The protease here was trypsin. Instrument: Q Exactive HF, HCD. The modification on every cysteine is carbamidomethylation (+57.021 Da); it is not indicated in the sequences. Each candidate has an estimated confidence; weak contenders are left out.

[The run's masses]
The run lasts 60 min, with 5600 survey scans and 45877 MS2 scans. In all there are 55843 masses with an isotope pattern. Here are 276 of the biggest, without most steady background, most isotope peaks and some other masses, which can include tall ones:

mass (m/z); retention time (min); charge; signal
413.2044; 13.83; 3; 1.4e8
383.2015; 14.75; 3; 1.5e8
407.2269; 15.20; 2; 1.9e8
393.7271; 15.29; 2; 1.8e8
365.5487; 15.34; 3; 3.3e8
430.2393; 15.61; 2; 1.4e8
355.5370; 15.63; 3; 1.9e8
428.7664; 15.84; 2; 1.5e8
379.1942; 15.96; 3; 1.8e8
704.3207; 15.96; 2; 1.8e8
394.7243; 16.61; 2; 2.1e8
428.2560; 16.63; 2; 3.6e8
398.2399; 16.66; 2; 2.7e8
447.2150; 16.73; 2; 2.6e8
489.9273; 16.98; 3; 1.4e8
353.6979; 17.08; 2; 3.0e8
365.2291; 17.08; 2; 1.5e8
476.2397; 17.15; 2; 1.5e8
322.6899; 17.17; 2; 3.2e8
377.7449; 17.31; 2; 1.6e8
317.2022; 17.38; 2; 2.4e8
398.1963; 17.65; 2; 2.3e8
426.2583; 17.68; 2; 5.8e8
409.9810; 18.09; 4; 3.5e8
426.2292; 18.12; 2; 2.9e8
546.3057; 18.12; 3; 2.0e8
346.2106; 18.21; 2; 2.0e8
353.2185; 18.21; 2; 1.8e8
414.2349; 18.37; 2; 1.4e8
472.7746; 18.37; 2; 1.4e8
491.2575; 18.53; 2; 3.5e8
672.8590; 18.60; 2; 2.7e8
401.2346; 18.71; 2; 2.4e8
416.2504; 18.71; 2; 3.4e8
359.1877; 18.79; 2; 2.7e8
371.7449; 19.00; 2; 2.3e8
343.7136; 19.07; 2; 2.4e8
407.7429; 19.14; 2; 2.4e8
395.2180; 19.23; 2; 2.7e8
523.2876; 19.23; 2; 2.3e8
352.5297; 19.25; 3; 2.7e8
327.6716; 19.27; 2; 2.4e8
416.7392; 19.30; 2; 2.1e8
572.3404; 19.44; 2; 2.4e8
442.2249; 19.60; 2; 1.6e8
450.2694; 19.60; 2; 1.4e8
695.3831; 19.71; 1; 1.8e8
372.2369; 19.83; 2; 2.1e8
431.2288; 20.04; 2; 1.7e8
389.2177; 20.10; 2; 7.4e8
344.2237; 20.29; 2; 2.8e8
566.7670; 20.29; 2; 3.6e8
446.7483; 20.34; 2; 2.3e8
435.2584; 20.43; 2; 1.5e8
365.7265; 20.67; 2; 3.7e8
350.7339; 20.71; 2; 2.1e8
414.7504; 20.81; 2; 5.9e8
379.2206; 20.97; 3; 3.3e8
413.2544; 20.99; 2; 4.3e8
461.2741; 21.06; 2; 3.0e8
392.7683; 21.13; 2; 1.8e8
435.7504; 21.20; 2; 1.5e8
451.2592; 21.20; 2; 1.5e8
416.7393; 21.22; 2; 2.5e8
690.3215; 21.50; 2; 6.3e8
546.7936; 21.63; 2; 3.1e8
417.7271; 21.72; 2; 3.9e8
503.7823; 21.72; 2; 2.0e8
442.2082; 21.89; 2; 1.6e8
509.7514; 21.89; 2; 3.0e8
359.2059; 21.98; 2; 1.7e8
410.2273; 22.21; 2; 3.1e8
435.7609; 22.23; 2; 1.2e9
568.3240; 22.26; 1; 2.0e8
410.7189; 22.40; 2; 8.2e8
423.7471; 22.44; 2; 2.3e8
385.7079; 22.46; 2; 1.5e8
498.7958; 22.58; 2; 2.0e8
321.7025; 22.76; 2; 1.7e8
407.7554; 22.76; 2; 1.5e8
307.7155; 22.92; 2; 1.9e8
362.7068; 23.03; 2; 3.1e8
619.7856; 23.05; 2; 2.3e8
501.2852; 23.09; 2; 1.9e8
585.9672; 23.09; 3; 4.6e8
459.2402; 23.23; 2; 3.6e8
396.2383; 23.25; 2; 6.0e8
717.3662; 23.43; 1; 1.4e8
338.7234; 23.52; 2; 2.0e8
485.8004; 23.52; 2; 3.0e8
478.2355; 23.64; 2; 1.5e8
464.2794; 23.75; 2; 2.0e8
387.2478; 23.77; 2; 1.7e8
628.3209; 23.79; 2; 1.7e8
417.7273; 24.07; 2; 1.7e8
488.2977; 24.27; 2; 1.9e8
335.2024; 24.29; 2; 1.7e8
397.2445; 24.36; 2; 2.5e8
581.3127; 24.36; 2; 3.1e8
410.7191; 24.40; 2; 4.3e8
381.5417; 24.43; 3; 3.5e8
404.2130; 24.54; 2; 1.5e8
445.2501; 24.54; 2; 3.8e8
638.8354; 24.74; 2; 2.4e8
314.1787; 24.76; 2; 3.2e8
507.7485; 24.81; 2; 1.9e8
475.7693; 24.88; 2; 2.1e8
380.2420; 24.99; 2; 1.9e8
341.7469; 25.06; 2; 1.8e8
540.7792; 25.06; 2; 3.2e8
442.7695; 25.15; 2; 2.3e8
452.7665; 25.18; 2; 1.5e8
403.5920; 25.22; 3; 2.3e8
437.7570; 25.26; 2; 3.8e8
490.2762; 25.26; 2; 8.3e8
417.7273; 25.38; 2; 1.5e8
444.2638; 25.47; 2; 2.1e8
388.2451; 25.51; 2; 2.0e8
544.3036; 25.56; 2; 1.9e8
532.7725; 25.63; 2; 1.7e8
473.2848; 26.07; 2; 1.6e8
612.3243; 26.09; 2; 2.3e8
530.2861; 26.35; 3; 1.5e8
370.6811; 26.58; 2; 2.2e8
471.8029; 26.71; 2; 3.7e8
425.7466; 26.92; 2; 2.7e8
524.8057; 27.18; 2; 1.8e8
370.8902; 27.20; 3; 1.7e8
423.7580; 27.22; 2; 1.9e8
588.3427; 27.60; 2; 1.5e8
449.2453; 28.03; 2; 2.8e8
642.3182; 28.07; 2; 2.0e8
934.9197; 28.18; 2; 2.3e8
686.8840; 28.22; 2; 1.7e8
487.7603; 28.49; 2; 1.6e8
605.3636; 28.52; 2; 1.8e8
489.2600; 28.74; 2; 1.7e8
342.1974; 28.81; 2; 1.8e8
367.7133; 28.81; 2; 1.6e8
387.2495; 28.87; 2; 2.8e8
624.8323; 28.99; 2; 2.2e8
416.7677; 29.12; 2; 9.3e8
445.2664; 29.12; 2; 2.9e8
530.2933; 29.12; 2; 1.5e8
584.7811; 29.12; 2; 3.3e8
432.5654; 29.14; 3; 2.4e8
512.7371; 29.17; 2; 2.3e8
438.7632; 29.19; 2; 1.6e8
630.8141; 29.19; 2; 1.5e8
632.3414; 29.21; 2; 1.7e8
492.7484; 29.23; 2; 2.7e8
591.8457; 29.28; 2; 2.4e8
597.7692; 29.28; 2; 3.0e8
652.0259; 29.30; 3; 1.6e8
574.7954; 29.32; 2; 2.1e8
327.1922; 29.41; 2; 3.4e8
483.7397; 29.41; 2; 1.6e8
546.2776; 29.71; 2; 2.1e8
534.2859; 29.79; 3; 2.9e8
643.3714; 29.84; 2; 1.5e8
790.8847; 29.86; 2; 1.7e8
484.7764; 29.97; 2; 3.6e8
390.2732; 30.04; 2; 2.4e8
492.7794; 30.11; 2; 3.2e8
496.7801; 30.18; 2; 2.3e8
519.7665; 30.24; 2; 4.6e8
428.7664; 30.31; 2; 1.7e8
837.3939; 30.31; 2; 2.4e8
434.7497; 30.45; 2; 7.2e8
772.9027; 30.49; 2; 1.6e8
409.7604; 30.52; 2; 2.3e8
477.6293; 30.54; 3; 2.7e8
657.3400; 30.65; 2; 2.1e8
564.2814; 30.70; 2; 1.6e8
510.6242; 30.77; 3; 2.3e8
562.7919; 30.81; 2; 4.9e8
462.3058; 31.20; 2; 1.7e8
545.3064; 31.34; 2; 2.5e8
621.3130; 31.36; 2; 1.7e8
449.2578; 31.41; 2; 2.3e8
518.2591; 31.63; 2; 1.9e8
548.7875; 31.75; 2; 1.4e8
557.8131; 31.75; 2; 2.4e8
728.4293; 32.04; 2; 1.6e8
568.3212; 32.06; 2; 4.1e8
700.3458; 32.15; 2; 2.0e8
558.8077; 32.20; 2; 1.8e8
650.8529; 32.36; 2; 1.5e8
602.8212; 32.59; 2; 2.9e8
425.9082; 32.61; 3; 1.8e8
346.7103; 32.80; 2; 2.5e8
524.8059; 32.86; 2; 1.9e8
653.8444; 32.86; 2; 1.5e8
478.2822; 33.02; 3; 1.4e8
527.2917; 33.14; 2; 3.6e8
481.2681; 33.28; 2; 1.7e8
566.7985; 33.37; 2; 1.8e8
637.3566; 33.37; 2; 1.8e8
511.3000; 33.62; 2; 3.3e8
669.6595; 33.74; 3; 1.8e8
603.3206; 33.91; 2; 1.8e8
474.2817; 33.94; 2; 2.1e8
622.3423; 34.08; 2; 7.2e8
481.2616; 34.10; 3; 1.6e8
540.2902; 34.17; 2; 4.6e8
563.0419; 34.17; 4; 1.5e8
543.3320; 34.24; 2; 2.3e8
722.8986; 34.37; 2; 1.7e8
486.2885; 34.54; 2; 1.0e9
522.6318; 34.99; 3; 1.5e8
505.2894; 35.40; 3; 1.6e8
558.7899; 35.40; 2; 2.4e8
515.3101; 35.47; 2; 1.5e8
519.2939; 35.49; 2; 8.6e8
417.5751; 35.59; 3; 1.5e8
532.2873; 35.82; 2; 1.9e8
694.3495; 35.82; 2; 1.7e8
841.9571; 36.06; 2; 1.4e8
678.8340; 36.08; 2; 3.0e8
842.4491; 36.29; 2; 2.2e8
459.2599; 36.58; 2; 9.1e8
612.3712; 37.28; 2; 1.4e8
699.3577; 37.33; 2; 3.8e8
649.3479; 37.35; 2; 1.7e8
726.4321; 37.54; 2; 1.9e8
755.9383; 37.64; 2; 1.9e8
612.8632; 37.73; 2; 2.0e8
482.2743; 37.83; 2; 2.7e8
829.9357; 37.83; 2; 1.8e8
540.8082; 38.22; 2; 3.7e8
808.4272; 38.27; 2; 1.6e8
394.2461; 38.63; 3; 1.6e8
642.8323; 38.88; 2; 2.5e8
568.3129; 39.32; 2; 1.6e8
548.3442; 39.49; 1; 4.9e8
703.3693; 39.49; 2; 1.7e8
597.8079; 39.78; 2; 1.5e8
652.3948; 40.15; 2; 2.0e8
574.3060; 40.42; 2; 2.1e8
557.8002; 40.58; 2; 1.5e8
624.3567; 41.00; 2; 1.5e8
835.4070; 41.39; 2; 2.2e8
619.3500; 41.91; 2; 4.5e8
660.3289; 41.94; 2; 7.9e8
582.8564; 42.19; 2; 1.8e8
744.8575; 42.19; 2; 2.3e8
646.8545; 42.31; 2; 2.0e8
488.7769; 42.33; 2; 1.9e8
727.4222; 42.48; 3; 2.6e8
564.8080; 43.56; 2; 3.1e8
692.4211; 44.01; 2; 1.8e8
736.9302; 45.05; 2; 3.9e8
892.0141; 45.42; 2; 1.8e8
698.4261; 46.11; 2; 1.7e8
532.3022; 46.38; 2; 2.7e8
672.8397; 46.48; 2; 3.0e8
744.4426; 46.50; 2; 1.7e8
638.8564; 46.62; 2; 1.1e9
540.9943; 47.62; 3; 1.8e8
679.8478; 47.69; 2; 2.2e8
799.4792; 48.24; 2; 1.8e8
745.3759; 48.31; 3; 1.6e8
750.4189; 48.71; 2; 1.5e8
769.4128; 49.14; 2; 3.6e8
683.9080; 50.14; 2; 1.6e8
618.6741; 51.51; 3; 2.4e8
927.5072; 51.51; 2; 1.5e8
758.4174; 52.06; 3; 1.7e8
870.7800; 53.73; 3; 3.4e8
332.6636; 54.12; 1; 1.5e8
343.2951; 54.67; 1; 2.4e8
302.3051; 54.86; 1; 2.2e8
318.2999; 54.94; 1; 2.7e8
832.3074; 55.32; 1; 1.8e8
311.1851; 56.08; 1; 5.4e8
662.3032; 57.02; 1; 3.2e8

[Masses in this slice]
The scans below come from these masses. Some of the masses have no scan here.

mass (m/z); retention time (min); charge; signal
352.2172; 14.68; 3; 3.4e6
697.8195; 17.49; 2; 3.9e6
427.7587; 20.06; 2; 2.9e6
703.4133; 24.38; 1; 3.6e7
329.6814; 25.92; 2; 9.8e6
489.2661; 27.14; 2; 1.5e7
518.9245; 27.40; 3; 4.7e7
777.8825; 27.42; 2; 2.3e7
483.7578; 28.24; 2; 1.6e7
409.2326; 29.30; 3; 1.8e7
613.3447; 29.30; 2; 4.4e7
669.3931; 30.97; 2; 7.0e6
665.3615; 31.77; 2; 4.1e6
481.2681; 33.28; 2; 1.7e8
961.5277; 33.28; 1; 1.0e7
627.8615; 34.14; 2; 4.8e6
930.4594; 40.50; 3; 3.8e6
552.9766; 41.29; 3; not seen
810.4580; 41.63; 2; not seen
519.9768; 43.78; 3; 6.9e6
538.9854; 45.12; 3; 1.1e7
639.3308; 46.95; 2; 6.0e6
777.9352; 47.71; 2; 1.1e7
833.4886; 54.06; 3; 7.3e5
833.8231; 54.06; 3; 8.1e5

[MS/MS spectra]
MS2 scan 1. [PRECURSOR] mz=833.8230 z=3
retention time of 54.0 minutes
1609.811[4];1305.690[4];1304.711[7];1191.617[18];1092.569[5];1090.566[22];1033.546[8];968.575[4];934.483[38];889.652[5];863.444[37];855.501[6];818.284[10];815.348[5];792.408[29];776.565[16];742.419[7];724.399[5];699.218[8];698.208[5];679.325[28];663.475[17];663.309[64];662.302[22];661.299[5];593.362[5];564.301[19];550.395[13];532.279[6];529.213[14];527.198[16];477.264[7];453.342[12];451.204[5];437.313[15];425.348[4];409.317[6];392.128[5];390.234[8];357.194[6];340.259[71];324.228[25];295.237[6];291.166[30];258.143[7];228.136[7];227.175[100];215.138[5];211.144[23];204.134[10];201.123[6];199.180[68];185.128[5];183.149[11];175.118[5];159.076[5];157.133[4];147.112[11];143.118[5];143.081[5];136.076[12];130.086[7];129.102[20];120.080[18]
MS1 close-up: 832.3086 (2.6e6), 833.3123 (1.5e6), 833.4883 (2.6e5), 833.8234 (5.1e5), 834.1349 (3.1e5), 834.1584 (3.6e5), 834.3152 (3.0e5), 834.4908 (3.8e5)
Candidates, best first:
#1 LIILPLIISSMITGVAALDSSVSGK at M+1 (0.99)
What each peak is: 147.11 (y(1) +K); 204.13 (y(2) +G); 291.17 (y(3) +S); 390.23 (y(4) +V); 477.26 (y(5) +S); 564.30 (y(6) +S); 679.33 (y(7) +D); 792.41 (y(8) +L); 863.44 (y(9) +A); 934.48 (y(10) +A); 1033.55 (y(11) +V); 1090.57 (y(12) +G); 1191.62 (y(13) +T); 1304.71 (y(14) +I); 1609.81 (y(17) +SSM); 227.18 (b(2) +LI); 340.26 (b(3) +I); 453.34 (b(4) +L); 550.40 (b(5) +P); 663.48 (b(6) +L); 776.57 (b(7) +I); 889.65 (b(8) +I); 129.10 (y(1)-H2O); 130.09 (y(1)-NH3); 662.30 (y(7)-NH3); 199.18 (a(2)); 425.35 (a(4)); 143.08 (int. AA); 157.13 (int. AL-CO); 159.08 (int. TG); 183.15 (int. LP-CO); 185.13 (int. AL); 201.12 (int. IS); 211.14 (int. LP); 215.14 (int. IT); 228.14 (int. GVA); 258.14 (int. TGV); 324.23 (int. ILP); 437.31 (int. IILP); 663.31 (y(7)-NH3 isotope)

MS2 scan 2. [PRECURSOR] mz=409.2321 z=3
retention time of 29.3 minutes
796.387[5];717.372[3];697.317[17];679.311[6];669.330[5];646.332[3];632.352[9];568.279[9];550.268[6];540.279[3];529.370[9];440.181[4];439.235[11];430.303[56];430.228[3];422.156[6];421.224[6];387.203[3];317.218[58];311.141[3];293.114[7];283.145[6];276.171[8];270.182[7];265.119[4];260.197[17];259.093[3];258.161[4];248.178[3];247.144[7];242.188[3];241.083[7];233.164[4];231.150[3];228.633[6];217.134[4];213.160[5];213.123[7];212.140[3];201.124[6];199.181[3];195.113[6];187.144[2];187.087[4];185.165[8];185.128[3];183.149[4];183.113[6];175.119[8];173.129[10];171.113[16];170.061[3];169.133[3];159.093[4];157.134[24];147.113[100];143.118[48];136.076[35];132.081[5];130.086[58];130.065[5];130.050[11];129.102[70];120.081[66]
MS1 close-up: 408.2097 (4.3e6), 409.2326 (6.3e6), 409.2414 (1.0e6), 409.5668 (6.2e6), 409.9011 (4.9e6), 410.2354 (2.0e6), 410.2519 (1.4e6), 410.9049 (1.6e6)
Candidates, best first:
#1 KFYEEVLGIK (0.99)
What each peak is: 147.11 (y(1) +K); 260.20 (y(2) +I); 317.22 (y(3) +G); 430.30 (y(4) +L); 529.37 (y(5) +V); 276.17 (b(2) +KF); 439.24 (b(3) +Y); 568.28 (b(4) +E); 697.32 (b(5) +E); 796.39 (b(6) +V); 129.10 (y(1)-H2O); 130.09 (y(1)-NH3); 242.19 (y(2)-H2O); 258.16 (b(2)-H2O); 421.22 (b(3)-H2O); 550.27 (b(4)-H2O); 679.31 (b(5)-H2O); 248.18 (a(2)); 540.28 (a(4)); 143.12 (int. LG-CO); 171.11 (int. LG); 185.17 (int. VL-CO); 213.16 (int. VL); 241.08 (int. EE-H2O); 259.09 (int. EE); 265.12 (int. YE-CO); 270.18 (int. VLG); 283.15 (int. FY-CO); 293.11 (int. YE); 311.14 (int. FY); 422.16 (int. YEE); 440.18 (int. FYE); 120.08 (imm F); 136.08 (imm Y)

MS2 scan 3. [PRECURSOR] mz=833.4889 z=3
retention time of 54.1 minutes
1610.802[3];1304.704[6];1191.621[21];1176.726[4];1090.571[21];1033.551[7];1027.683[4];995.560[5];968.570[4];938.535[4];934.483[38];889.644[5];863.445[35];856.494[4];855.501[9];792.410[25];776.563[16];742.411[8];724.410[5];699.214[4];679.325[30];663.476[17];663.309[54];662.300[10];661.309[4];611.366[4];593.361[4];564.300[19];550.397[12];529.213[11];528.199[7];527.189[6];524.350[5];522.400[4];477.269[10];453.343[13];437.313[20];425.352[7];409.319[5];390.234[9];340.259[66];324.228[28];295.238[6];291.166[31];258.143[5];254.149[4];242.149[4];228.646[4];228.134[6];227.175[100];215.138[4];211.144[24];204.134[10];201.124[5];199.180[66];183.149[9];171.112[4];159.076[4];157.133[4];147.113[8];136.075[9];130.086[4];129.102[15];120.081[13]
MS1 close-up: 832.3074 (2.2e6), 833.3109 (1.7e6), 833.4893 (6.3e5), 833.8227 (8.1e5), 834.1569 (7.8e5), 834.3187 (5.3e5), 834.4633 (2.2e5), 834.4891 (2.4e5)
Candidates, best first:
#1 LIILPLIISSMITGVAALDSSVSGK (0.99)
What each peak is: 147.11 (y(1) +K); 204.13 (y(2) +G); 291.17 (y(3) +S); 390.23 (y(4) +V); 477.27 (y(5) +S); 564.30 (y(6) +S); 679.33 (y(7) +D); 792.41 (y(8) +L); 863.45 (y(9) +A); 934.48 (y(10) +A); 1033.55 (y(11) +V); 1090.57 (y(12) +G); 1191.62 (y(13) +T); 1304.70 (y(14) +I); 227.18 (b(2) +LI); 340.26 (b(3) +I); 453.34 (b(4) +L); 550.40 (b(5) +P); 663.48 (b(6) +L); 776.56 (b(7) +I); 889.64 (b(8) +I); 129.10 (y(1)-H2O); 130.09 (y(1)-NH3); 661.31 (y(7)-H2O); 662.30 (y(7)-NH3); 199.18 (a(2)); 425.35 (a(4)); 522.40 (a(5)); 159.08 (int. TG); 171.11 (int. VA); 183.15 (int. LP-CO); 201.12 (int. IS); 211.14 (int. LP); 215.14 (int. IT); 228.13 (int. GVA); 242.15 (int. VAA); 258.14 (int. TGV); 324.23 (int. ILP); 437.31 (int. IILP)

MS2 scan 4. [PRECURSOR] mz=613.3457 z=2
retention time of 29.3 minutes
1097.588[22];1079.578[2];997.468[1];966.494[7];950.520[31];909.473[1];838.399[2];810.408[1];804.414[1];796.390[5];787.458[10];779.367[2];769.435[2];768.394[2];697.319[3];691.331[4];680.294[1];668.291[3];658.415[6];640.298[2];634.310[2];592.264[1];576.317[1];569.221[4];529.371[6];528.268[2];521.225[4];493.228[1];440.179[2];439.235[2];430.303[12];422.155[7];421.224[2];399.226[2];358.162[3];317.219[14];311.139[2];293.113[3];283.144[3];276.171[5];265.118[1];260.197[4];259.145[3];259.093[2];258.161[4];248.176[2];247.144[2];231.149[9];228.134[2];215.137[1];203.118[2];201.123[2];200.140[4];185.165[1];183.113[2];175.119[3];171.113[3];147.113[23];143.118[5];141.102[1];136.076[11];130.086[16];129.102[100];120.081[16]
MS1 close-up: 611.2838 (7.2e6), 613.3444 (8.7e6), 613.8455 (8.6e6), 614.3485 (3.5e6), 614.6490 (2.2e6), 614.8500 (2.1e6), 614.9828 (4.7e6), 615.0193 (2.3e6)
Same neutral mass as scan 2, in a different charge state and at about the same time. Recurring here: scan 2's b(3), b(5), b(6), y(1), y(2), y(3), y(4) and y(5).
Candidates, best first:
#1 KFYEEVLGIK (0.99)
What each peak is: 147.11 (y(1) +K); 260.20 (y(2) +I); 317.22 (y(3) +G); 430.30 (y(4) +L); 529.37 (y(5) +V); 658.42 (y(6) +E); 787.46 (y(7) +E); 950.52 (y(8) +Y); 1097.59 (y(9) +F); 276.17 (b(2) +KF); 439.24 (b(3) +Y); 697.32 (b(5) +EE); 796.39 (b(6) +V); 909.47 (b(7) +L); 966.49 (b(8) +G); 1079.58 (b(9) +I); 129.10 (y(1)-H2O); 130.09 (y(1)-NH3); 258.16 (b(2)-H2O); 259.15 (b(2)-NH3); 421.22 (b(3)-H2O); 680.29 (b(5)-NH3); 779.37 (b(6)-NH3); 248.18 (a(2)); 768.39 (a(6)); 143.12 (int. LG-CO); 171.11 (int. LG); 259.09 (int. EE); 265.12 (int. YE-CO); 283.14 (int. FY-CO); 293.11 (int. YE); 311.14 (int. FY); 358.16 (int. EEV); 399.23 (int. EVLG); 422.16 (int. YEE); 440.18 (int. FYE); 521.23 (int. YEEV); 569.22 (int. FYEE); 120.08 (imm F); 136.08 (imm Y)

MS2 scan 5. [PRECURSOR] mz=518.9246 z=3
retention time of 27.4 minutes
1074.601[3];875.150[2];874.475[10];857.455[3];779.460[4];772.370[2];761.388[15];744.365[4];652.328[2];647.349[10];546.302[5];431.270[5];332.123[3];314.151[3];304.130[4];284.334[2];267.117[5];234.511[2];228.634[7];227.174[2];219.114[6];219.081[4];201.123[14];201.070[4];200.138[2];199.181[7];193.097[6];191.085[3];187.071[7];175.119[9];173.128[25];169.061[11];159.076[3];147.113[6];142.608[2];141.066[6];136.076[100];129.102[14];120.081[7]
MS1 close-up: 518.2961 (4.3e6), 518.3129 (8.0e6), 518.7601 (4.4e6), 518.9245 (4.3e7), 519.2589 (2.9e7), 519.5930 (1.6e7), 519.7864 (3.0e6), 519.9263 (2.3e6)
Candidates, best first:
#1 EGYMSLLNTDQKR (0.99)
What each peak is: 175.12 (y(1) +R); 431.27 (y(3) +QK); 546.30 (y(4) +D); 647.35 (y(5) +T); 761.39 (y(6) +N); 874.48 (y(7) +L); 1074.60 (y(9) +SL); 187.07 (b(2) +EG); 744.37 (y(6)-NH3); 857.46 (y(7)-NH3); 169.06 (b(2)-H2O); 332.12 (b(3)-H2O); 159.08 (a(2)); 173.13 (int. SL-CO); 191.09 (int. MS-CO); 199.18 (int. LL-CO); 201.07 (int. MS-H2O); 201.12 (int. SL); 219.08 (int. MS); 227.17 (int. LL); 136.08 (imm Y)

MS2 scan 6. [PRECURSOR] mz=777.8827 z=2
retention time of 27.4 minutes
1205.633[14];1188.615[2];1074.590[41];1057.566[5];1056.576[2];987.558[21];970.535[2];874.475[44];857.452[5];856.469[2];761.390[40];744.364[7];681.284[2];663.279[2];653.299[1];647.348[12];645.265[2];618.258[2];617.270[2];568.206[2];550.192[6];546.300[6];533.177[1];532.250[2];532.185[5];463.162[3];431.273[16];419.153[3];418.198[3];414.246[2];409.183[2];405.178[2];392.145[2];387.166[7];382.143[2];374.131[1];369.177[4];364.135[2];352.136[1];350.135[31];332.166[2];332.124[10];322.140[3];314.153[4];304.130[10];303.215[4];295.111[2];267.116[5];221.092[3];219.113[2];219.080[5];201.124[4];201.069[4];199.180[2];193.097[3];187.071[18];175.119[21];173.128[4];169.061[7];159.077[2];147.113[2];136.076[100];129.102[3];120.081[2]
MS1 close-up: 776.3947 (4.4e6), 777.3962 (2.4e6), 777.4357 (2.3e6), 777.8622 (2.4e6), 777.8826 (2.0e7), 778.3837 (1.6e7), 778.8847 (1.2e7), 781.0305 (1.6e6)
The same neutral mass as scan 5, at another charge and at about the same time. The peaks in common include that scan's b(2), y(1), y(3), y(4), y(5), y(6), y(7) and y(9).
Candidates, best first:
#1 EGYMSLLNTDQKR (0.99)
What each peak is: 175.12 (y(1) +R); 303.22 (y(2) +K); 431.27 (y(3) +Q); 546.30 (y(4) +D); 647.35 (y(5) +T); 761.39 (y(6) +N); 874.48 (y(7) +L); 987.56 (y(8) +L); 1074.59 (y(9) +S); 1205.63 (y(10) +M); 187.07 (b(2) +EG); 350.14 (b(3) +Y); 568.21 (b(5) +MS); 414.25 (y(3)-NH3); 744.36 (y(6)-NH3); 856.47 (y(7)-H2O); 857.45 (y(7)-NH3); 970.54 (y(8)-NH3); 1056.58 (y(9)-H2O); 1057.57 (y(9)-NH3); 1188.62 (y(10)-NH3); 169.06 (b(2)-H2O); 332.12 (b(3)-H2O); 463.16 (b(4)-H2O); 550.19 (b(5)-H2O); 663.28 (b(6)-H2O); 159.08 (a(2)); 322.14 (a(3)); 173.13 (int. SL-CO); 193.10 (int. GY-CO); 201.07 (int. MS-H2O); 201.12 (int. SL); 219.08 (int. MS); 221.09 (int. GY); 267.12 (int. YM-CO); 295.11 (int. YM); 314.15 (int. MSL-H2O); 332.17 (int. MSL); 364.14 (int. YMS-H2O); 382.14 (int. YMS); 136.08 (imm Y)

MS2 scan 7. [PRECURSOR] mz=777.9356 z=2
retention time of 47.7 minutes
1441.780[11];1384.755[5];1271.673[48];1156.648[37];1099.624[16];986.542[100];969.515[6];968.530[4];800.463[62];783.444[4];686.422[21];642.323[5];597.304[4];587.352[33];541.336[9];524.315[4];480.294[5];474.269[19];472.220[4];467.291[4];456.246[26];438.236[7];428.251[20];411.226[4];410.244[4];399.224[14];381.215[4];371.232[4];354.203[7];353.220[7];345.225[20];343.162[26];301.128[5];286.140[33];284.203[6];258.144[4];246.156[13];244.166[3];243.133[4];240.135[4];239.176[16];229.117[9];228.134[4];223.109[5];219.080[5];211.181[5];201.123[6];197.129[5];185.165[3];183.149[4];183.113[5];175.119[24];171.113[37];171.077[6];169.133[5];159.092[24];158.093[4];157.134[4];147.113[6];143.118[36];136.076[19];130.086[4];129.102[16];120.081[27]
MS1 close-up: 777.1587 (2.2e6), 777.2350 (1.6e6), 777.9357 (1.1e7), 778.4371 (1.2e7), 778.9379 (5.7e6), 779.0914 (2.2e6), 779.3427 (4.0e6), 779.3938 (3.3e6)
Candidates, best first:
#1 IGIDGLWNVLEVAR (0.99)
What each peak is: 175.12 (y(1) +R); 246.16 (y(2) +A); 345.23 (y(3) +V); 474.27 (y(4) +E); 587.35 (y(5) +L); 686.42 (y(6) +V); 800.46 (y(7) +N); 986.54 (y(8) +W); 1099.62 (y(9) +L); 1156.65 (y(10) +G); 1271.67 (y(11) +D); 1384.76 (y(12) +I); 1441.78 (y(13) +G); 171.11 (b(2) +IG); 399.22 (b(4) +ID); 456.25 (b(5) +G); 158.09 (y(1)-NH3); 783.44 (y(7)-NH3); 969.52 (y(8)-NH3); 381.22 (b(4)-H2O); 438.24 (b(5)-H2O); 143.12 (a(2)); 371.23 (a(4)); 428.25 (a(5)); 201.12 (int. ID-CO); 229.12 (int. ID); 243.13 (int. LE); 286.14 (int. GID); 301.13 (int. WN); 343.16 (int. GIDG); 472.22 (int. DGLW); 159.09 (imm W)

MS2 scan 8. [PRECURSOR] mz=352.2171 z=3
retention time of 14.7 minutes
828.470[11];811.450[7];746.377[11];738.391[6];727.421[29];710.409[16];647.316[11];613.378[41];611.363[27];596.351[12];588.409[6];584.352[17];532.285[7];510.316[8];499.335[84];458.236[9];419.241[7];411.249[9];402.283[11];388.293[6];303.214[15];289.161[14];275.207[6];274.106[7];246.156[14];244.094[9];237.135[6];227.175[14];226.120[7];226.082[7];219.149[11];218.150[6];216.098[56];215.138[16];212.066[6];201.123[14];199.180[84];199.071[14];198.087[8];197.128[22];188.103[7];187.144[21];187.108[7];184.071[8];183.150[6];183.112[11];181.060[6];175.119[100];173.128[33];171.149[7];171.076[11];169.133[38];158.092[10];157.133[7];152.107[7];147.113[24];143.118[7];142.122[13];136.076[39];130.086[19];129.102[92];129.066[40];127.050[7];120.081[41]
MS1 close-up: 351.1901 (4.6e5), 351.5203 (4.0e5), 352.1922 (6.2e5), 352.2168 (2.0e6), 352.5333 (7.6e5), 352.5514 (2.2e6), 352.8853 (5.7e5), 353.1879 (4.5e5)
Candidates, best first:
#1 LLTNNPVKR (0.99)
What each peak is: 175.12 (y(1) +R); 303.21 (y(2) +K); 402.28 (y(3) +V); 499.34 (y(4) +P); 613.38 (y(5) +N); 727.42 (y(6) +N); 828.47 (y(7) +T); 227.18 (b(2) +LL); 158.09 (y(1)-NH3); 596.35 (y(5)-NH3); 811.45 (y(7)-NH3); 199.18 (a(2))

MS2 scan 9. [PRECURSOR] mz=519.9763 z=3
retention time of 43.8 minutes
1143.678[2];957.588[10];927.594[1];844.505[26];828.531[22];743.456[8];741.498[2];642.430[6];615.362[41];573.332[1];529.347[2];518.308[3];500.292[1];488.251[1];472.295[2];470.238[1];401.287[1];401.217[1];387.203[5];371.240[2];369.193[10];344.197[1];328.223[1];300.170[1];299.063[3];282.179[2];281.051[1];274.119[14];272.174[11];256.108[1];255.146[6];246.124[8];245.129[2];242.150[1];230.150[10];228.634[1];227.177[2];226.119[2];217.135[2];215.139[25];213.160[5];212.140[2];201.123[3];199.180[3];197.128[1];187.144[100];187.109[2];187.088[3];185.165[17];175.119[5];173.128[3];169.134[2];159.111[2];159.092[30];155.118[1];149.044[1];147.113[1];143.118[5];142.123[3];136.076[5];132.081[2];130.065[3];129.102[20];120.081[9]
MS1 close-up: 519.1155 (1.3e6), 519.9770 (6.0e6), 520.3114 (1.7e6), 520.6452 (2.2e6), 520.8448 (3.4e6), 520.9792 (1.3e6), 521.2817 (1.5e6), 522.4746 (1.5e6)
Candidates, best first:
#1 TLLSWITKPFVPR (0.99)
What each peak is: 175.12 (y(1) +R); 272.17 (y(2) +P); 371.24 (y(3) +V); 518.31 (y(4) +F); 615.36 (y(5) +P); 743.46 (y(6) +K); 844.51 (y(7) +T); 957.59 (y(8) +I); 1143.68 (y(9) +W); 215.14 (b(2) +TL); 328.22 (b(3) +L); 255.15 (y(2)-NH3); 197.13 (b(2)-H2O); 187.14 (a(2)); 173.13 (int. LS-CO); 199.18 (int. LL-CO); 201.12 (int. LS); 212.14 (int. TK-H2O); 217.14 (int. PF-CO); 227.18 (int. LL); 230.15 (int. TK); 245.13 (int. PF); 246.12 (int. SW-CO); 256.11 (int. SW-H2O); 274.12 (int. SW); 300.17 (int. WI); 344.20 (int. PFV); 369.19 (int. LSW-H2O); 387.20 (int. LSW); 401.22 (int. WIT); 472.30 (int. KPFV); 488.25 (int. SWIT); 120.08 (imm F); 159.09 (imm W)
Further peaks fit a co-eluting peptide: LVSVLQLLR [z=2] - 213.16 (b(2)); 401.29 (y(3)); 529.35 (y(4)); 642.43 (y(5)); 741.50 (y(6)); 828.53 (y(7)); 927.59 (y(8))

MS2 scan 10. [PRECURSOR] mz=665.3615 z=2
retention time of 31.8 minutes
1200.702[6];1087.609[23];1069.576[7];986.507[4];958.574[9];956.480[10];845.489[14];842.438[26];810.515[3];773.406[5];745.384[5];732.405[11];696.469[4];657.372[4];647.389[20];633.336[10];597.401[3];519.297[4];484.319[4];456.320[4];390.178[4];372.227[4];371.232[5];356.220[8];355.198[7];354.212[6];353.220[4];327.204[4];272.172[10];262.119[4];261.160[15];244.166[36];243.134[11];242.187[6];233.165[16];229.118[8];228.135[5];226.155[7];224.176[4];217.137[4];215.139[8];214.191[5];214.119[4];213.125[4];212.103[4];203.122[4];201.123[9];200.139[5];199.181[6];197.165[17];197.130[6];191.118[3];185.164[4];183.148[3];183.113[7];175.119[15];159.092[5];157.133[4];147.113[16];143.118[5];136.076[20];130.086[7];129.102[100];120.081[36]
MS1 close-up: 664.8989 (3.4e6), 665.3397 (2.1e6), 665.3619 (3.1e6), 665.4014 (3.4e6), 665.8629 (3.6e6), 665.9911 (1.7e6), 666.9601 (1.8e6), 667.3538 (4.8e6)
Candidates, best first:
#1 LFINPGSISEPR (0.99)
What each peak is: 175.12 (y(1) +R); 272.17 (y(2) +P); 745.38 (y(7)); 842.44 (y(8) +P); 956.48 (y(9) +N); 261.16 (b(2) +LF); 233.17 (a(2)); 355.20 (int. PGSI); 120.08 (imm F)
Further peaks fit a co-eluting peptide: KIEILVNFQPK [z=2] - 147.11 (y(1)); 242.19 (b(2)); 244.17 (y(2)); 371.23 (b(3)); 372.23 (y(3)); 597.40 (b(5)); 633.34 (y(5)); 696.47 (b(6)); 732.41 (y(6)); 845.49 (y(7)); 958.57 (y(8)); 1087.61 (y(9)); 1200.70 (y(10))

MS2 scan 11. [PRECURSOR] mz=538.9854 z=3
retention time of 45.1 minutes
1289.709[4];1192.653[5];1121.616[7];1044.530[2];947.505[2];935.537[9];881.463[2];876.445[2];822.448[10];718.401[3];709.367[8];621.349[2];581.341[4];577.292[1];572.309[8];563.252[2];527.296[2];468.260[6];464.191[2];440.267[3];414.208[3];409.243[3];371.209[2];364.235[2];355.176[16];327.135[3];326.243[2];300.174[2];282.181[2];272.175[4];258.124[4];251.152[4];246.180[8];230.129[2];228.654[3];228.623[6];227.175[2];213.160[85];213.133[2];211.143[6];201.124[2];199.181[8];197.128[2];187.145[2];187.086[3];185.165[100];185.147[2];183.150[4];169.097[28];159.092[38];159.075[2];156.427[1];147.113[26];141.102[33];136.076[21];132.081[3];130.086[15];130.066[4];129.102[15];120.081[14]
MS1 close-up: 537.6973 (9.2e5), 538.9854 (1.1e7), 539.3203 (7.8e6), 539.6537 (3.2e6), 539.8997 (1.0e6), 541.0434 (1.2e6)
Candidates, best first:
#1 VLIPAWLLHYYVK (0.99)
What each peak is: 147.11 (y(1) +K); 246.18 (y(2) +V); 409.24 (y(3) +Y); 572.31 (y(4) +Y); 709.37 (y(5) +H); 822.45 (y(6) +L); 935.54 (y(7) +L); 1121.62 (y(8) +W); 1192.65 (y(9) +A); 1289.71 (y(10) +P); 213.16 (b(2) +VL); 326.24 (b(3) +I); 129.10 (y(1)-H2O); 130.09 (y(1)-NH3); 185.17 (a(2)); 141.10 (int. PA-CO); 169.10 (int. PA); 183.15 (int. IP-CO); 199.18 (int. LI-CO); 211.14 (int. IP); 227.18 (int. LI); 230.13 (int. AW-CO); 251.15 (int. LH); 258.12 (int. AW); 282.18 (int. IPA); 327.14 (int. YY); 355.18 (int. PAW); 364.24 (int. LLH); 371.21 (int. AWL); 464.19 (int. HYY); 468.26 (int. IPAW); 527.30 (int. LLHY); 581.34 (int. PAWLL); 718.40 (int. PAWLLH); 136.08 (imm Y); 159.09 (imm W)

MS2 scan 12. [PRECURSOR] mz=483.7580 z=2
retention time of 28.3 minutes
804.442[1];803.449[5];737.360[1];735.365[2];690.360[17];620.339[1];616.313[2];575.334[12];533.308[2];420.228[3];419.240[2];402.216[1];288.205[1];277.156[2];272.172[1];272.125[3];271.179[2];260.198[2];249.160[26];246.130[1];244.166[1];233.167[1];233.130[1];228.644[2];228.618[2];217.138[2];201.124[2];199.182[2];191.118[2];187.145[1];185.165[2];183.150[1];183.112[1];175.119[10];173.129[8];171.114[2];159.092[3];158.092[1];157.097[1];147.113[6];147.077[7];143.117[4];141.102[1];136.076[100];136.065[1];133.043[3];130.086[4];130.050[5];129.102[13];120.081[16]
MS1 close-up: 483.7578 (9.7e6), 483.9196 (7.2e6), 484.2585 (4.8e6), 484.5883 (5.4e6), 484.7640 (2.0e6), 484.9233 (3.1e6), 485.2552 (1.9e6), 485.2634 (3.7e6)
Candidates, best first:
#1 YLDGVMIR (0.99)
What each peak is: 175.12 (y(1) +R); 288.21 (y(2) +I); 419.24 (y(3) +M); 575.33 (y(5) +GV); 690.36 (y(6) +D); 803.45 (y(7) +L); 277.16 (b(2) +YL); 158.09 (y(1)-NH3); 271.18 (y(2)-NH3); 402.22 (y(3)-NH3); 249.16 (a(2)); 129.10 (int. GV-CO); 157.10 (int. GV); 272.13 (int. DGV); 136.08 (imm Y)

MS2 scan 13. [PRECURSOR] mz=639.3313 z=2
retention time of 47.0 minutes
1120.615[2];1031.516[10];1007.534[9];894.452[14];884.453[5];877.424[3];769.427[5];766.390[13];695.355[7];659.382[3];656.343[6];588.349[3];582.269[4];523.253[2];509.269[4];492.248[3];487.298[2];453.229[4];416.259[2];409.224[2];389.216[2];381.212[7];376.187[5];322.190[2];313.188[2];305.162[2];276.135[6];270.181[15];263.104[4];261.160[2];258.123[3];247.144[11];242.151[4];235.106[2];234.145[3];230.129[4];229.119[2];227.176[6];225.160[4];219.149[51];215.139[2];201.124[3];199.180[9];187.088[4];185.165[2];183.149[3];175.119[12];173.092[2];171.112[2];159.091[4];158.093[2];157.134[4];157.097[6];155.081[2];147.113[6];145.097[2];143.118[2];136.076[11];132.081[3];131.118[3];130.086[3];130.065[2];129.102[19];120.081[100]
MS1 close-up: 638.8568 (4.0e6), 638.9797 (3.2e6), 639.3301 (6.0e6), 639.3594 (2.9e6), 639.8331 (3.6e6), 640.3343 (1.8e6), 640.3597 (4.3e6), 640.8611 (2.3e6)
Candidates, best first:
#1 FVFDIFQFSK (0.99)
What each peak is: 147.11 (y(1) +K); 234.15 (y(2) +S); 381.21 (y(3) +F); 509.27 (y(4) +Q); 656.34 (y(5) +F); 769.43 (y(6) +I); 884.45 (y(7) +D); 1031.52 (y(8) +F); 247.14 (b(2) +FV); 129.10 (y(1)-H2O); 130.09 (y(1)-NH3); 492.25 (y(4)-NH3); 219.15 (a(2)); 201.12 (int. DI-CO); 229.12 (int. DI); 235.11 (int. FS); 261.16 (int. IF); 263.10 (int. FD); 276.14 (int. FQ); 376.19 (int. FDI); 389.22 (int. IFQ); 523.25 (int. FDIF); 120.08 (imm F)
Further peaks fit a co-eluting peptide: GVILQALEMFR [z=2] - 157.10 (b(2)); 175.12 (y(1)); 270.18 (b(3)); 322.19 (y(2)); 453.23 (y(3)); 582.27 (y(4)); 695.36 (y(5)); 766.39 (y(6)); 894.45 (y(7)); 1007.53 (y(8)); 1120.62 (y(9))

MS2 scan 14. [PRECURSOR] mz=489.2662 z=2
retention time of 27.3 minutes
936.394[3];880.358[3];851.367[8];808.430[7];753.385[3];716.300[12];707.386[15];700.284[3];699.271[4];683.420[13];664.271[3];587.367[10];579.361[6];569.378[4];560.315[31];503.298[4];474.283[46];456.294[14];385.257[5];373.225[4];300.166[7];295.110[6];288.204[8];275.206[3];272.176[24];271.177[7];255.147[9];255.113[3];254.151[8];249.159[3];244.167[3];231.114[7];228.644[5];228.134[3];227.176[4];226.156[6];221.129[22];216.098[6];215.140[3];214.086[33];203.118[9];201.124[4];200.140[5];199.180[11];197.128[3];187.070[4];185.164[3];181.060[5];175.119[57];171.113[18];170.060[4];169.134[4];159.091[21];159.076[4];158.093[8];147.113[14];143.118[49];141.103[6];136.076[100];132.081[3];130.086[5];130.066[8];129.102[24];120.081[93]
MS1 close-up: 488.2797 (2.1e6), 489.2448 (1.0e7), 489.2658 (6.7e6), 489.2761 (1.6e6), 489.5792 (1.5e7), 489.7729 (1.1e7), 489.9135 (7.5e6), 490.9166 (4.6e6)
Candidates, best first:
#1 FM(ox)NIALPR (0.99)
What each peak is: 175.12 (y(1) +R); 272.18 (y(2) +P); 385.26 (y(3) +L); 456.29 (y(4) +A); 569.38 (y(5) +I); 683.42 (y(6) +N); 295.11 (b(2) +FM(ox)); 158.09 (y(1)-NH3); 255.15 (y(2)-NH3); 231.11 (b(2)-CH4SO); 120.08 (imm F)

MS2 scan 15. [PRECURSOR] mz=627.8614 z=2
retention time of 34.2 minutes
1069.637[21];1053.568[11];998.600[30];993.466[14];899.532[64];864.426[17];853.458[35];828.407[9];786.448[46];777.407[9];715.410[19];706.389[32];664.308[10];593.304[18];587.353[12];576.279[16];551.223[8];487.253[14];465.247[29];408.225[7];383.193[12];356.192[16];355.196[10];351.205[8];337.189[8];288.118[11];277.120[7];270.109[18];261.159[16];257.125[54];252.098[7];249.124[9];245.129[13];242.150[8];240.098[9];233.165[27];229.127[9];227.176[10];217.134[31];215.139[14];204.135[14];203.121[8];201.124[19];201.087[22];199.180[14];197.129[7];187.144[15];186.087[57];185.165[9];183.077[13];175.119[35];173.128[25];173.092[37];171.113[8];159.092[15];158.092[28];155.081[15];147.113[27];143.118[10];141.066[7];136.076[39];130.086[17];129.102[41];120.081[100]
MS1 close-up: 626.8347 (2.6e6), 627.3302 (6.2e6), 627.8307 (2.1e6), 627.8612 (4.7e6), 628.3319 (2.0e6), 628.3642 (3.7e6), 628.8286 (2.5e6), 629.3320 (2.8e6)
Candidates, best first:
#1 NAAVLAQALIDR (0.99)
What each peak is: 175.12 (y(1) +R); 587.35 (y(5)); 715.41 (y(6) +Q); 786.45 (y(7) +A); 899.53 (y(8) +L); 998.60 (y(9) +V); 1069.64 (y(10) +A); 186.09 (b(2) +NA); 257.13 (b(3) +A); 356.19 (b(4) +V); 240.10 (b(3)-NH3); 158.09 (a(2)); 229.13 (a(3)); 242.15 (int. AAV)

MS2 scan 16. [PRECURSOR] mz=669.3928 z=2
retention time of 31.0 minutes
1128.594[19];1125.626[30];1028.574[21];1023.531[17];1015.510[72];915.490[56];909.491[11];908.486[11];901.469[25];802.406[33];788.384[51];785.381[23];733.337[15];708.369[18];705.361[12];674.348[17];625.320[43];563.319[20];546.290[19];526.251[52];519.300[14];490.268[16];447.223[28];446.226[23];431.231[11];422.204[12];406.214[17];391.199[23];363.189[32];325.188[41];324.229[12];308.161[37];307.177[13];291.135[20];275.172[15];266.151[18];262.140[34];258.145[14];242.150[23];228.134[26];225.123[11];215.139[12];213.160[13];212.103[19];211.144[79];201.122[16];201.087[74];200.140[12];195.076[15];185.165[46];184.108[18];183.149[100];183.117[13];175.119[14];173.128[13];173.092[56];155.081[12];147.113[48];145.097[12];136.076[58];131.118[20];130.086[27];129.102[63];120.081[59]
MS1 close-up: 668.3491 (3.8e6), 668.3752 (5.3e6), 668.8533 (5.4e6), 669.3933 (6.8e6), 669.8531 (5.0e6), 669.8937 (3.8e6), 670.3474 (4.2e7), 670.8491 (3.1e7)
Candidates, best first:
#1 LVPLIQQVGGADK (0.99)
What each peak is: 147.11 (y(1) +K); 262.14 (y(2) +D); 447.22 (y(5) +GGA); 546.29 (y(6) +V); 674.35 (y(7) +Q); 802.41 (y(8) +Q); 915.49 (y(9) +I); 1028.57 (y(10) +L); 1125.63 (y(11) +P); 563.32 (y(11)++); 213.16 (b(2) +LV); 129.10 (y(1)-H2O); 130.09 (y(1)-NH3); 785.38 (y(8)-NH3); 185.17 (a(2)); 324.23 (int. PLI)

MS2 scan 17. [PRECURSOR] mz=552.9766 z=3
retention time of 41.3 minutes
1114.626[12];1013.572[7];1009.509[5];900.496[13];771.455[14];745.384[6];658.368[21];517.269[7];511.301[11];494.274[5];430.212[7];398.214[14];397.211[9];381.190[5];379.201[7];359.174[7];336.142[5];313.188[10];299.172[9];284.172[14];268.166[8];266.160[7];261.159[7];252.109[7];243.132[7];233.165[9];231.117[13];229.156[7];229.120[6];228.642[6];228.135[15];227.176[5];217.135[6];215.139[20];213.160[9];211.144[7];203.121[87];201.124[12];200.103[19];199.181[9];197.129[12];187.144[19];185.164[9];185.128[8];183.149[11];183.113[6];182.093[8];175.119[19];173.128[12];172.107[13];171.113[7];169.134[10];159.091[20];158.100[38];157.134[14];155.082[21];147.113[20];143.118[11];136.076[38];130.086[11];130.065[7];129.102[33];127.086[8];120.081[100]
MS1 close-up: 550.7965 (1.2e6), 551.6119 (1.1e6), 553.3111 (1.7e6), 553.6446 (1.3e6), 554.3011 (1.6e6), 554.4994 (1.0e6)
Candidates, best first:
#1 MVQAITLEIFLNHK (0.99)
What each peak is: 147.11 (y(1) +K); 284.17 (y(2) +H); 398.21 (y(3) +N); 511.30 (y(4) +L); 658.37 (y(5) +F); 771.46 (y(6) +I); 900.50 (y(7) +E); 1013.57 (y(8) +L); 1114.63 (y(9) +T); 231.12 (b(2) +MV); 359.17 (b(3) +Q); 430.21 (b(4) +A); 129.10 (y(1)-H2O); 130.09 (y(1)-NH3); 266.16 (y(2)-H2O); 381.19 (y(3)-NH3); 494.27 (y(4)-NH3); 203.12 (a(2)); 299.17 (int. VQA); 313.19 (int. QAI); 120.08 (imm F)

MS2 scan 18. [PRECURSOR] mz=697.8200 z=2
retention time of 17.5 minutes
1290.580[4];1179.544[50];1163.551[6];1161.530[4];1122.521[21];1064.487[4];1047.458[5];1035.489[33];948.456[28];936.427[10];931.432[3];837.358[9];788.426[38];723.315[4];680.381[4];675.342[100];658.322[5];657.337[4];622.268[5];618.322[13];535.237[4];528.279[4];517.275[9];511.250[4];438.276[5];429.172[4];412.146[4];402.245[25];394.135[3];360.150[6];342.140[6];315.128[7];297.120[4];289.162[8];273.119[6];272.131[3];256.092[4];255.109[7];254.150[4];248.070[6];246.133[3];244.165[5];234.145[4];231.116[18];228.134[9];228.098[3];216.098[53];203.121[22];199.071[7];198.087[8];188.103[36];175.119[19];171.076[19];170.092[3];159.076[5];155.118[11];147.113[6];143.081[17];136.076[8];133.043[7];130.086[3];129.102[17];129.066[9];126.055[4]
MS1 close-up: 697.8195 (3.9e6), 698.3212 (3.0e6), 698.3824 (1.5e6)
Candidates, best first:
#1 NTGSSCIGTDLNR (0.99)
What each peak is: 175.12 (y(1) +R); 289.16 (y(2) +N); 402.25 (y(3) +L); 517.28 (y(4) +D); 618.32 (y(5) +T); 675.34 (y(6) +G); 788.43 (y(7) +I); 948.46 (y(8) +C); 1035.49 (y(9) +S); 1122.52 (y(10) +S); 1179.54 (y(11) +G); 216.10 (b(2) +NT); 273.12 (b(3) +G); 360.15 (b(4) +S); 657.34 (y(6)-H2O); 658.32 (y(6)-NH3); 931.43 (y(8)-NH3); 1161.53 (y(11)-H2O); 198.09 (b(2)-H2O); 199.07 (b(2)-NH3); 255.11 (b(3)-H2O); 256.09 (b(3)-NH3); 342.14 (b(4)-H2O); 429.17 (b(5)-H2O); 188.10 (a(2)); 159.08 (int. TG); 228.13 (int. LN); 248.07 (int. SC); 133.04 (imm C(cam))

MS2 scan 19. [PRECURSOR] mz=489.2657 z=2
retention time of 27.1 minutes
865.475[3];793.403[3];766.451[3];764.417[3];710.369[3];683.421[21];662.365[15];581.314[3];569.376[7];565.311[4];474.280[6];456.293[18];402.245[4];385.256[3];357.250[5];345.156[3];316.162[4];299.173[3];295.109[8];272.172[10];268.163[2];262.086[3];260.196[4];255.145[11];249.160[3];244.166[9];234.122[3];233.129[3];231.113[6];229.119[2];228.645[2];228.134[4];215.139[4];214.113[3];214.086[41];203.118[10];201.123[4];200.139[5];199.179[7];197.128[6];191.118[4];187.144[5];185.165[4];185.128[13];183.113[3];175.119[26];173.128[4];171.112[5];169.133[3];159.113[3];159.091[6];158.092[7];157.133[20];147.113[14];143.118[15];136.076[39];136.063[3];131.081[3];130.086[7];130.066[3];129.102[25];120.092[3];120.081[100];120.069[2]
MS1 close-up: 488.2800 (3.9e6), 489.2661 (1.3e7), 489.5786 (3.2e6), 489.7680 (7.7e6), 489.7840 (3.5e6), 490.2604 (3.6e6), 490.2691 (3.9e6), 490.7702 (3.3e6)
The same precursor as scan 14 and at about the same time. Recurring here: scan 14's b(2), y(1), y(2), y(3), y(4), y(5) and y(6).
Candidates, best first:
#1 FM(ox)NIALPR (0.99)
What each peak is: 175.12 (y(1) +R); 272.17 (y(2) +P); 385.26 (y(3) +L); 456.29 (y(4) +A); 569.38 (y(5) +I); 683.42 (y(6) +N); 295.11 (b(2) +FM(ox)); 158.09 (y(1)-NH3); 255.15 (y(2)-NH3); 231.11 (b(2)-CH4SO); 345.16 (b(3)-CH4SO); 299.17 (int. NIA); 120.08 (imm F)

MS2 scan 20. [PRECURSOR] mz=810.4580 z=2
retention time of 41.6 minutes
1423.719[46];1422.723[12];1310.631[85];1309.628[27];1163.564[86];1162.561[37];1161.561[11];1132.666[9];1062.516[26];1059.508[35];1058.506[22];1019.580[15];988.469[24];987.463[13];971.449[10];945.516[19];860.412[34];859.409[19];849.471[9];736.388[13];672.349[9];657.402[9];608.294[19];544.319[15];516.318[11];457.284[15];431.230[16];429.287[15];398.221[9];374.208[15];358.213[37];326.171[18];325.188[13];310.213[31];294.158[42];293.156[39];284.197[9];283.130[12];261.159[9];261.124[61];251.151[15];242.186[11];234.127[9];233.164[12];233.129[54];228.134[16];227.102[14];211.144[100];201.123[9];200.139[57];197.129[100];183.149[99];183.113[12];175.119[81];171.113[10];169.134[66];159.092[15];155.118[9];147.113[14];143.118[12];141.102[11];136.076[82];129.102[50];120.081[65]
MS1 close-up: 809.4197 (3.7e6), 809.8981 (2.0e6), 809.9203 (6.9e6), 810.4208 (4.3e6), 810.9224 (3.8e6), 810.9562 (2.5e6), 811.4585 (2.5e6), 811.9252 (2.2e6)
Candidates, best first:
#1 NLPYIGILKPEVYT (0.90)
What each peak is: 283.13 (y(2) +YT); 608.29 (y(5) +PEV); 736.39 (y(6) +K); 849.47 (y(7) +L); 1019.58 (y(9) +GI); 1132.67 (y(10) +I); 228.13 (b(2) +NL); 325.19 (b(3) +P); 200.14 (a(2)); 136.08 (imm Y)

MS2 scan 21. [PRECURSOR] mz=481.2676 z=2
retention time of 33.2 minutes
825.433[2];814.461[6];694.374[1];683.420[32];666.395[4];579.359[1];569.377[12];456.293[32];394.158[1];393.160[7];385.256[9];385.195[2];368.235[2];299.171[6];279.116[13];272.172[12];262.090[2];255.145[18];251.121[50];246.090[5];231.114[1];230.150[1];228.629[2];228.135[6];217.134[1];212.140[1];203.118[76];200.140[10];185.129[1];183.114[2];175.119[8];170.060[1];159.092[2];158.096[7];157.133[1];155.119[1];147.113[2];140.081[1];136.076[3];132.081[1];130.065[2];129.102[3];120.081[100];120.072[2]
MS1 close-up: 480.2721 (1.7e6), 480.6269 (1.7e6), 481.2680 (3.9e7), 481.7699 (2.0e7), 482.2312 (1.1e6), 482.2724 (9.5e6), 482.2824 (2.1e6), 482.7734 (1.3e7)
Compared with scan 19, this peptide measures about 16.00 Da lighter. Recurring here: that scan's y(1), y(2), y(3), y(4), y(5) and y(6). Shifted by that mass: that scan's b(2) to 279.12.
Candidates, best first:
#1 FMNIALPR (0.99)
What each peak is: 175.12 (y(1) +R); 272.17 (y(2) +P); 385.26 (y(3) +L); 456.29 (y(4) +A); 569.38 (y(5) +I); 683.42 (y(6) +N); 814.46 (y(7) +M); 279.12 (b(2) +FM); 393.16 (b(3) +N); 255.15 (y(2)-NH3); 666.40 (y(6)-NH3); 251.12 (a(2)); 157.13 (int. IA-CO); 185.13 (int. IA); 200.14 (int. NI-CO); 228.14 (int. NI); 246.09 (int. MN); 299.17 (int. NIA); 120.08 (imm F)

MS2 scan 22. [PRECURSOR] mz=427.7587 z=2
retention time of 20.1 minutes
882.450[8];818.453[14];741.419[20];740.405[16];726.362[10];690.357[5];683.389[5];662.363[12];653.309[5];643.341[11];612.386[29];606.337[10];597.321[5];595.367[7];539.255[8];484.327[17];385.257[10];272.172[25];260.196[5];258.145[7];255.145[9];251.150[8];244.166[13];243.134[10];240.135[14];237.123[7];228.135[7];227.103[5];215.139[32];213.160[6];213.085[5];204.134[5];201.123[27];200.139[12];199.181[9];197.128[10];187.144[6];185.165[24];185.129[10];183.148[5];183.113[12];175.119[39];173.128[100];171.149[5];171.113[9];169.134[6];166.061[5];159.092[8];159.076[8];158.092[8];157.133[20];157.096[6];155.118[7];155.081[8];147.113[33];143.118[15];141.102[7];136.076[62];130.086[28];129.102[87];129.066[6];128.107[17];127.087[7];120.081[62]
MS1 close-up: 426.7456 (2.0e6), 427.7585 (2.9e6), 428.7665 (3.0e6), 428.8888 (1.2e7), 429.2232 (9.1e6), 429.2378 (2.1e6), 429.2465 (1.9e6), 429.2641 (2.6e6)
Candidates, best first:
#1 LEQVIPR (0.99)
What each peak is: 175.12 (y(1) +R); 272.17 (y(2) +P); 385.26 (y(3) +I); 484.33 (y(4) +V); 612.39 (y(5) +Q); 741.42 (y(6) +E); 243.13 (b(2) +LE); 158.09 (y(1)-NH3); 255.15 (y(2)-NH3); 595.37 (y(5)-NH3); 215.14 (a(2))

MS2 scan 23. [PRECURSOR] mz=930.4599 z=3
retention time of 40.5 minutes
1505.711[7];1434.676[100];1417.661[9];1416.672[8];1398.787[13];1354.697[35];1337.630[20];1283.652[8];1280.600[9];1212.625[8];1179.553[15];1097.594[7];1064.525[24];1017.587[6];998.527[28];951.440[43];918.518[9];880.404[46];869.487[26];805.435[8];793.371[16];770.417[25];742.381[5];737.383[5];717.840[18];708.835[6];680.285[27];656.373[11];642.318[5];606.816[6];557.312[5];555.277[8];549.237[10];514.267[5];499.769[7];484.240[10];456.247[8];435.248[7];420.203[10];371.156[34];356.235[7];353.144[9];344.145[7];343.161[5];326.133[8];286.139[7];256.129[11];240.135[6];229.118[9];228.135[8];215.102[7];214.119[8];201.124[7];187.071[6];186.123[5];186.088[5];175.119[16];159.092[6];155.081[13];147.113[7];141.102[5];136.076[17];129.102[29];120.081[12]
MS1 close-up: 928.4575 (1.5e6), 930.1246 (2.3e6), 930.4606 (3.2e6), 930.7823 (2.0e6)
Candidates, best first:
#1 KQVGGSVNVEVDAAPGTDLASIMENMR at M+1 (0.99)
What each peak is: 175.12 (y(1) +R); 420.20 (y(3) +NM); 680.29 (y(5) +ME); 793.37 (y(6) +I); 880.40 (y(7) +S); 951.44 (y(8) +A); 1064.53 (y(9) +L); 1179.55 (y(10) +D); 1280.60 (y(11) +T); 1337.63 (y(12) +G); 1434.68 (y(13) +P); 717.84 (y(13)++); 1505.71 (y(14) +A); 656.37 (b(7)); 770.42 (b(8) +N); 869.49 (b(9) +V); 435.25 (b(9)++); 998.53 (b(10) +E); 499.77 (b(10)++); 1097.59 (b(11) +V); 1212.63 (b(12) +D); 606.82 (b(12)++); 1283.65 (b(13) +A); 1354.70 (b(14) +A); 1416.67 (y(13)-H2O); 1417.66 (y(13)-NH3); 708.84 (y(13)-H2O++); 240.14 (b(2)-NH3); 120.08 (b(2)-H2O++); 155.08 (int. PG); 186.12 (int. VN-CO); 187.07 (int. DA); 201.12 (int. SI); 214.12 (int. VN); 215.10 (int. VD); 228.14 (int. QV); 229.12 (int. VE); 256.13 (int. PGT); 286.14 (int. VDA); 326.13 (int. EVD-H2O); 343.16 (int. NVE); 344.15 (int. EVD); 371.16 (int. PGTD); 484.24 (int. PGTDL); 555.28 (int. PGTDLA)

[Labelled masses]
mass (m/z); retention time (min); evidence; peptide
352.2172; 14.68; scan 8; LLTNNPVKR
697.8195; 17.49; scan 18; NTGSSCIGTDLNR
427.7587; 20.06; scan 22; LEQVIPR
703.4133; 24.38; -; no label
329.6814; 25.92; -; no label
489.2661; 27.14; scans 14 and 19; FM(ox)NIALPR
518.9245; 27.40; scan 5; EGYMSLLNTDQKR
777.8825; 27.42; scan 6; EGYMSLLNTDQKR
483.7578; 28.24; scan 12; YLDGVMIR
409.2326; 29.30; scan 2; KFYEEVLGIK
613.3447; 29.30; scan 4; KFYEEVLGIK
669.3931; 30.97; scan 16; LVPLIQQVGGADK
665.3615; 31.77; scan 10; LFINPGSISEPR
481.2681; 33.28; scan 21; FMNIALPR
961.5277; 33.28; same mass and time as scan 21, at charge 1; FMNIALPR
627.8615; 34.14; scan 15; NAAVLAQALIDR
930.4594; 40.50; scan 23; KQVGGSVNVEVDAAPGTDLASIMENMR at M+1
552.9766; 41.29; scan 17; MVQAITLEIFLNHK
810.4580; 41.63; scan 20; NLPYIGILKPEVYT
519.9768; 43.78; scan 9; TLLSWITKPFVPR
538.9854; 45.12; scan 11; VLIPAWLLHYYVK
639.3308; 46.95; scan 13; FVFDIFQFSK
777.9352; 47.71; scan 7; IGIDGLWNVLEVAR
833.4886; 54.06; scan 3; LIILPLIISSMITGVAALDSSVSGK
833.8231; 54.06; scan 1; LIILPLIISSMITGVAALDSSVSGK at M+1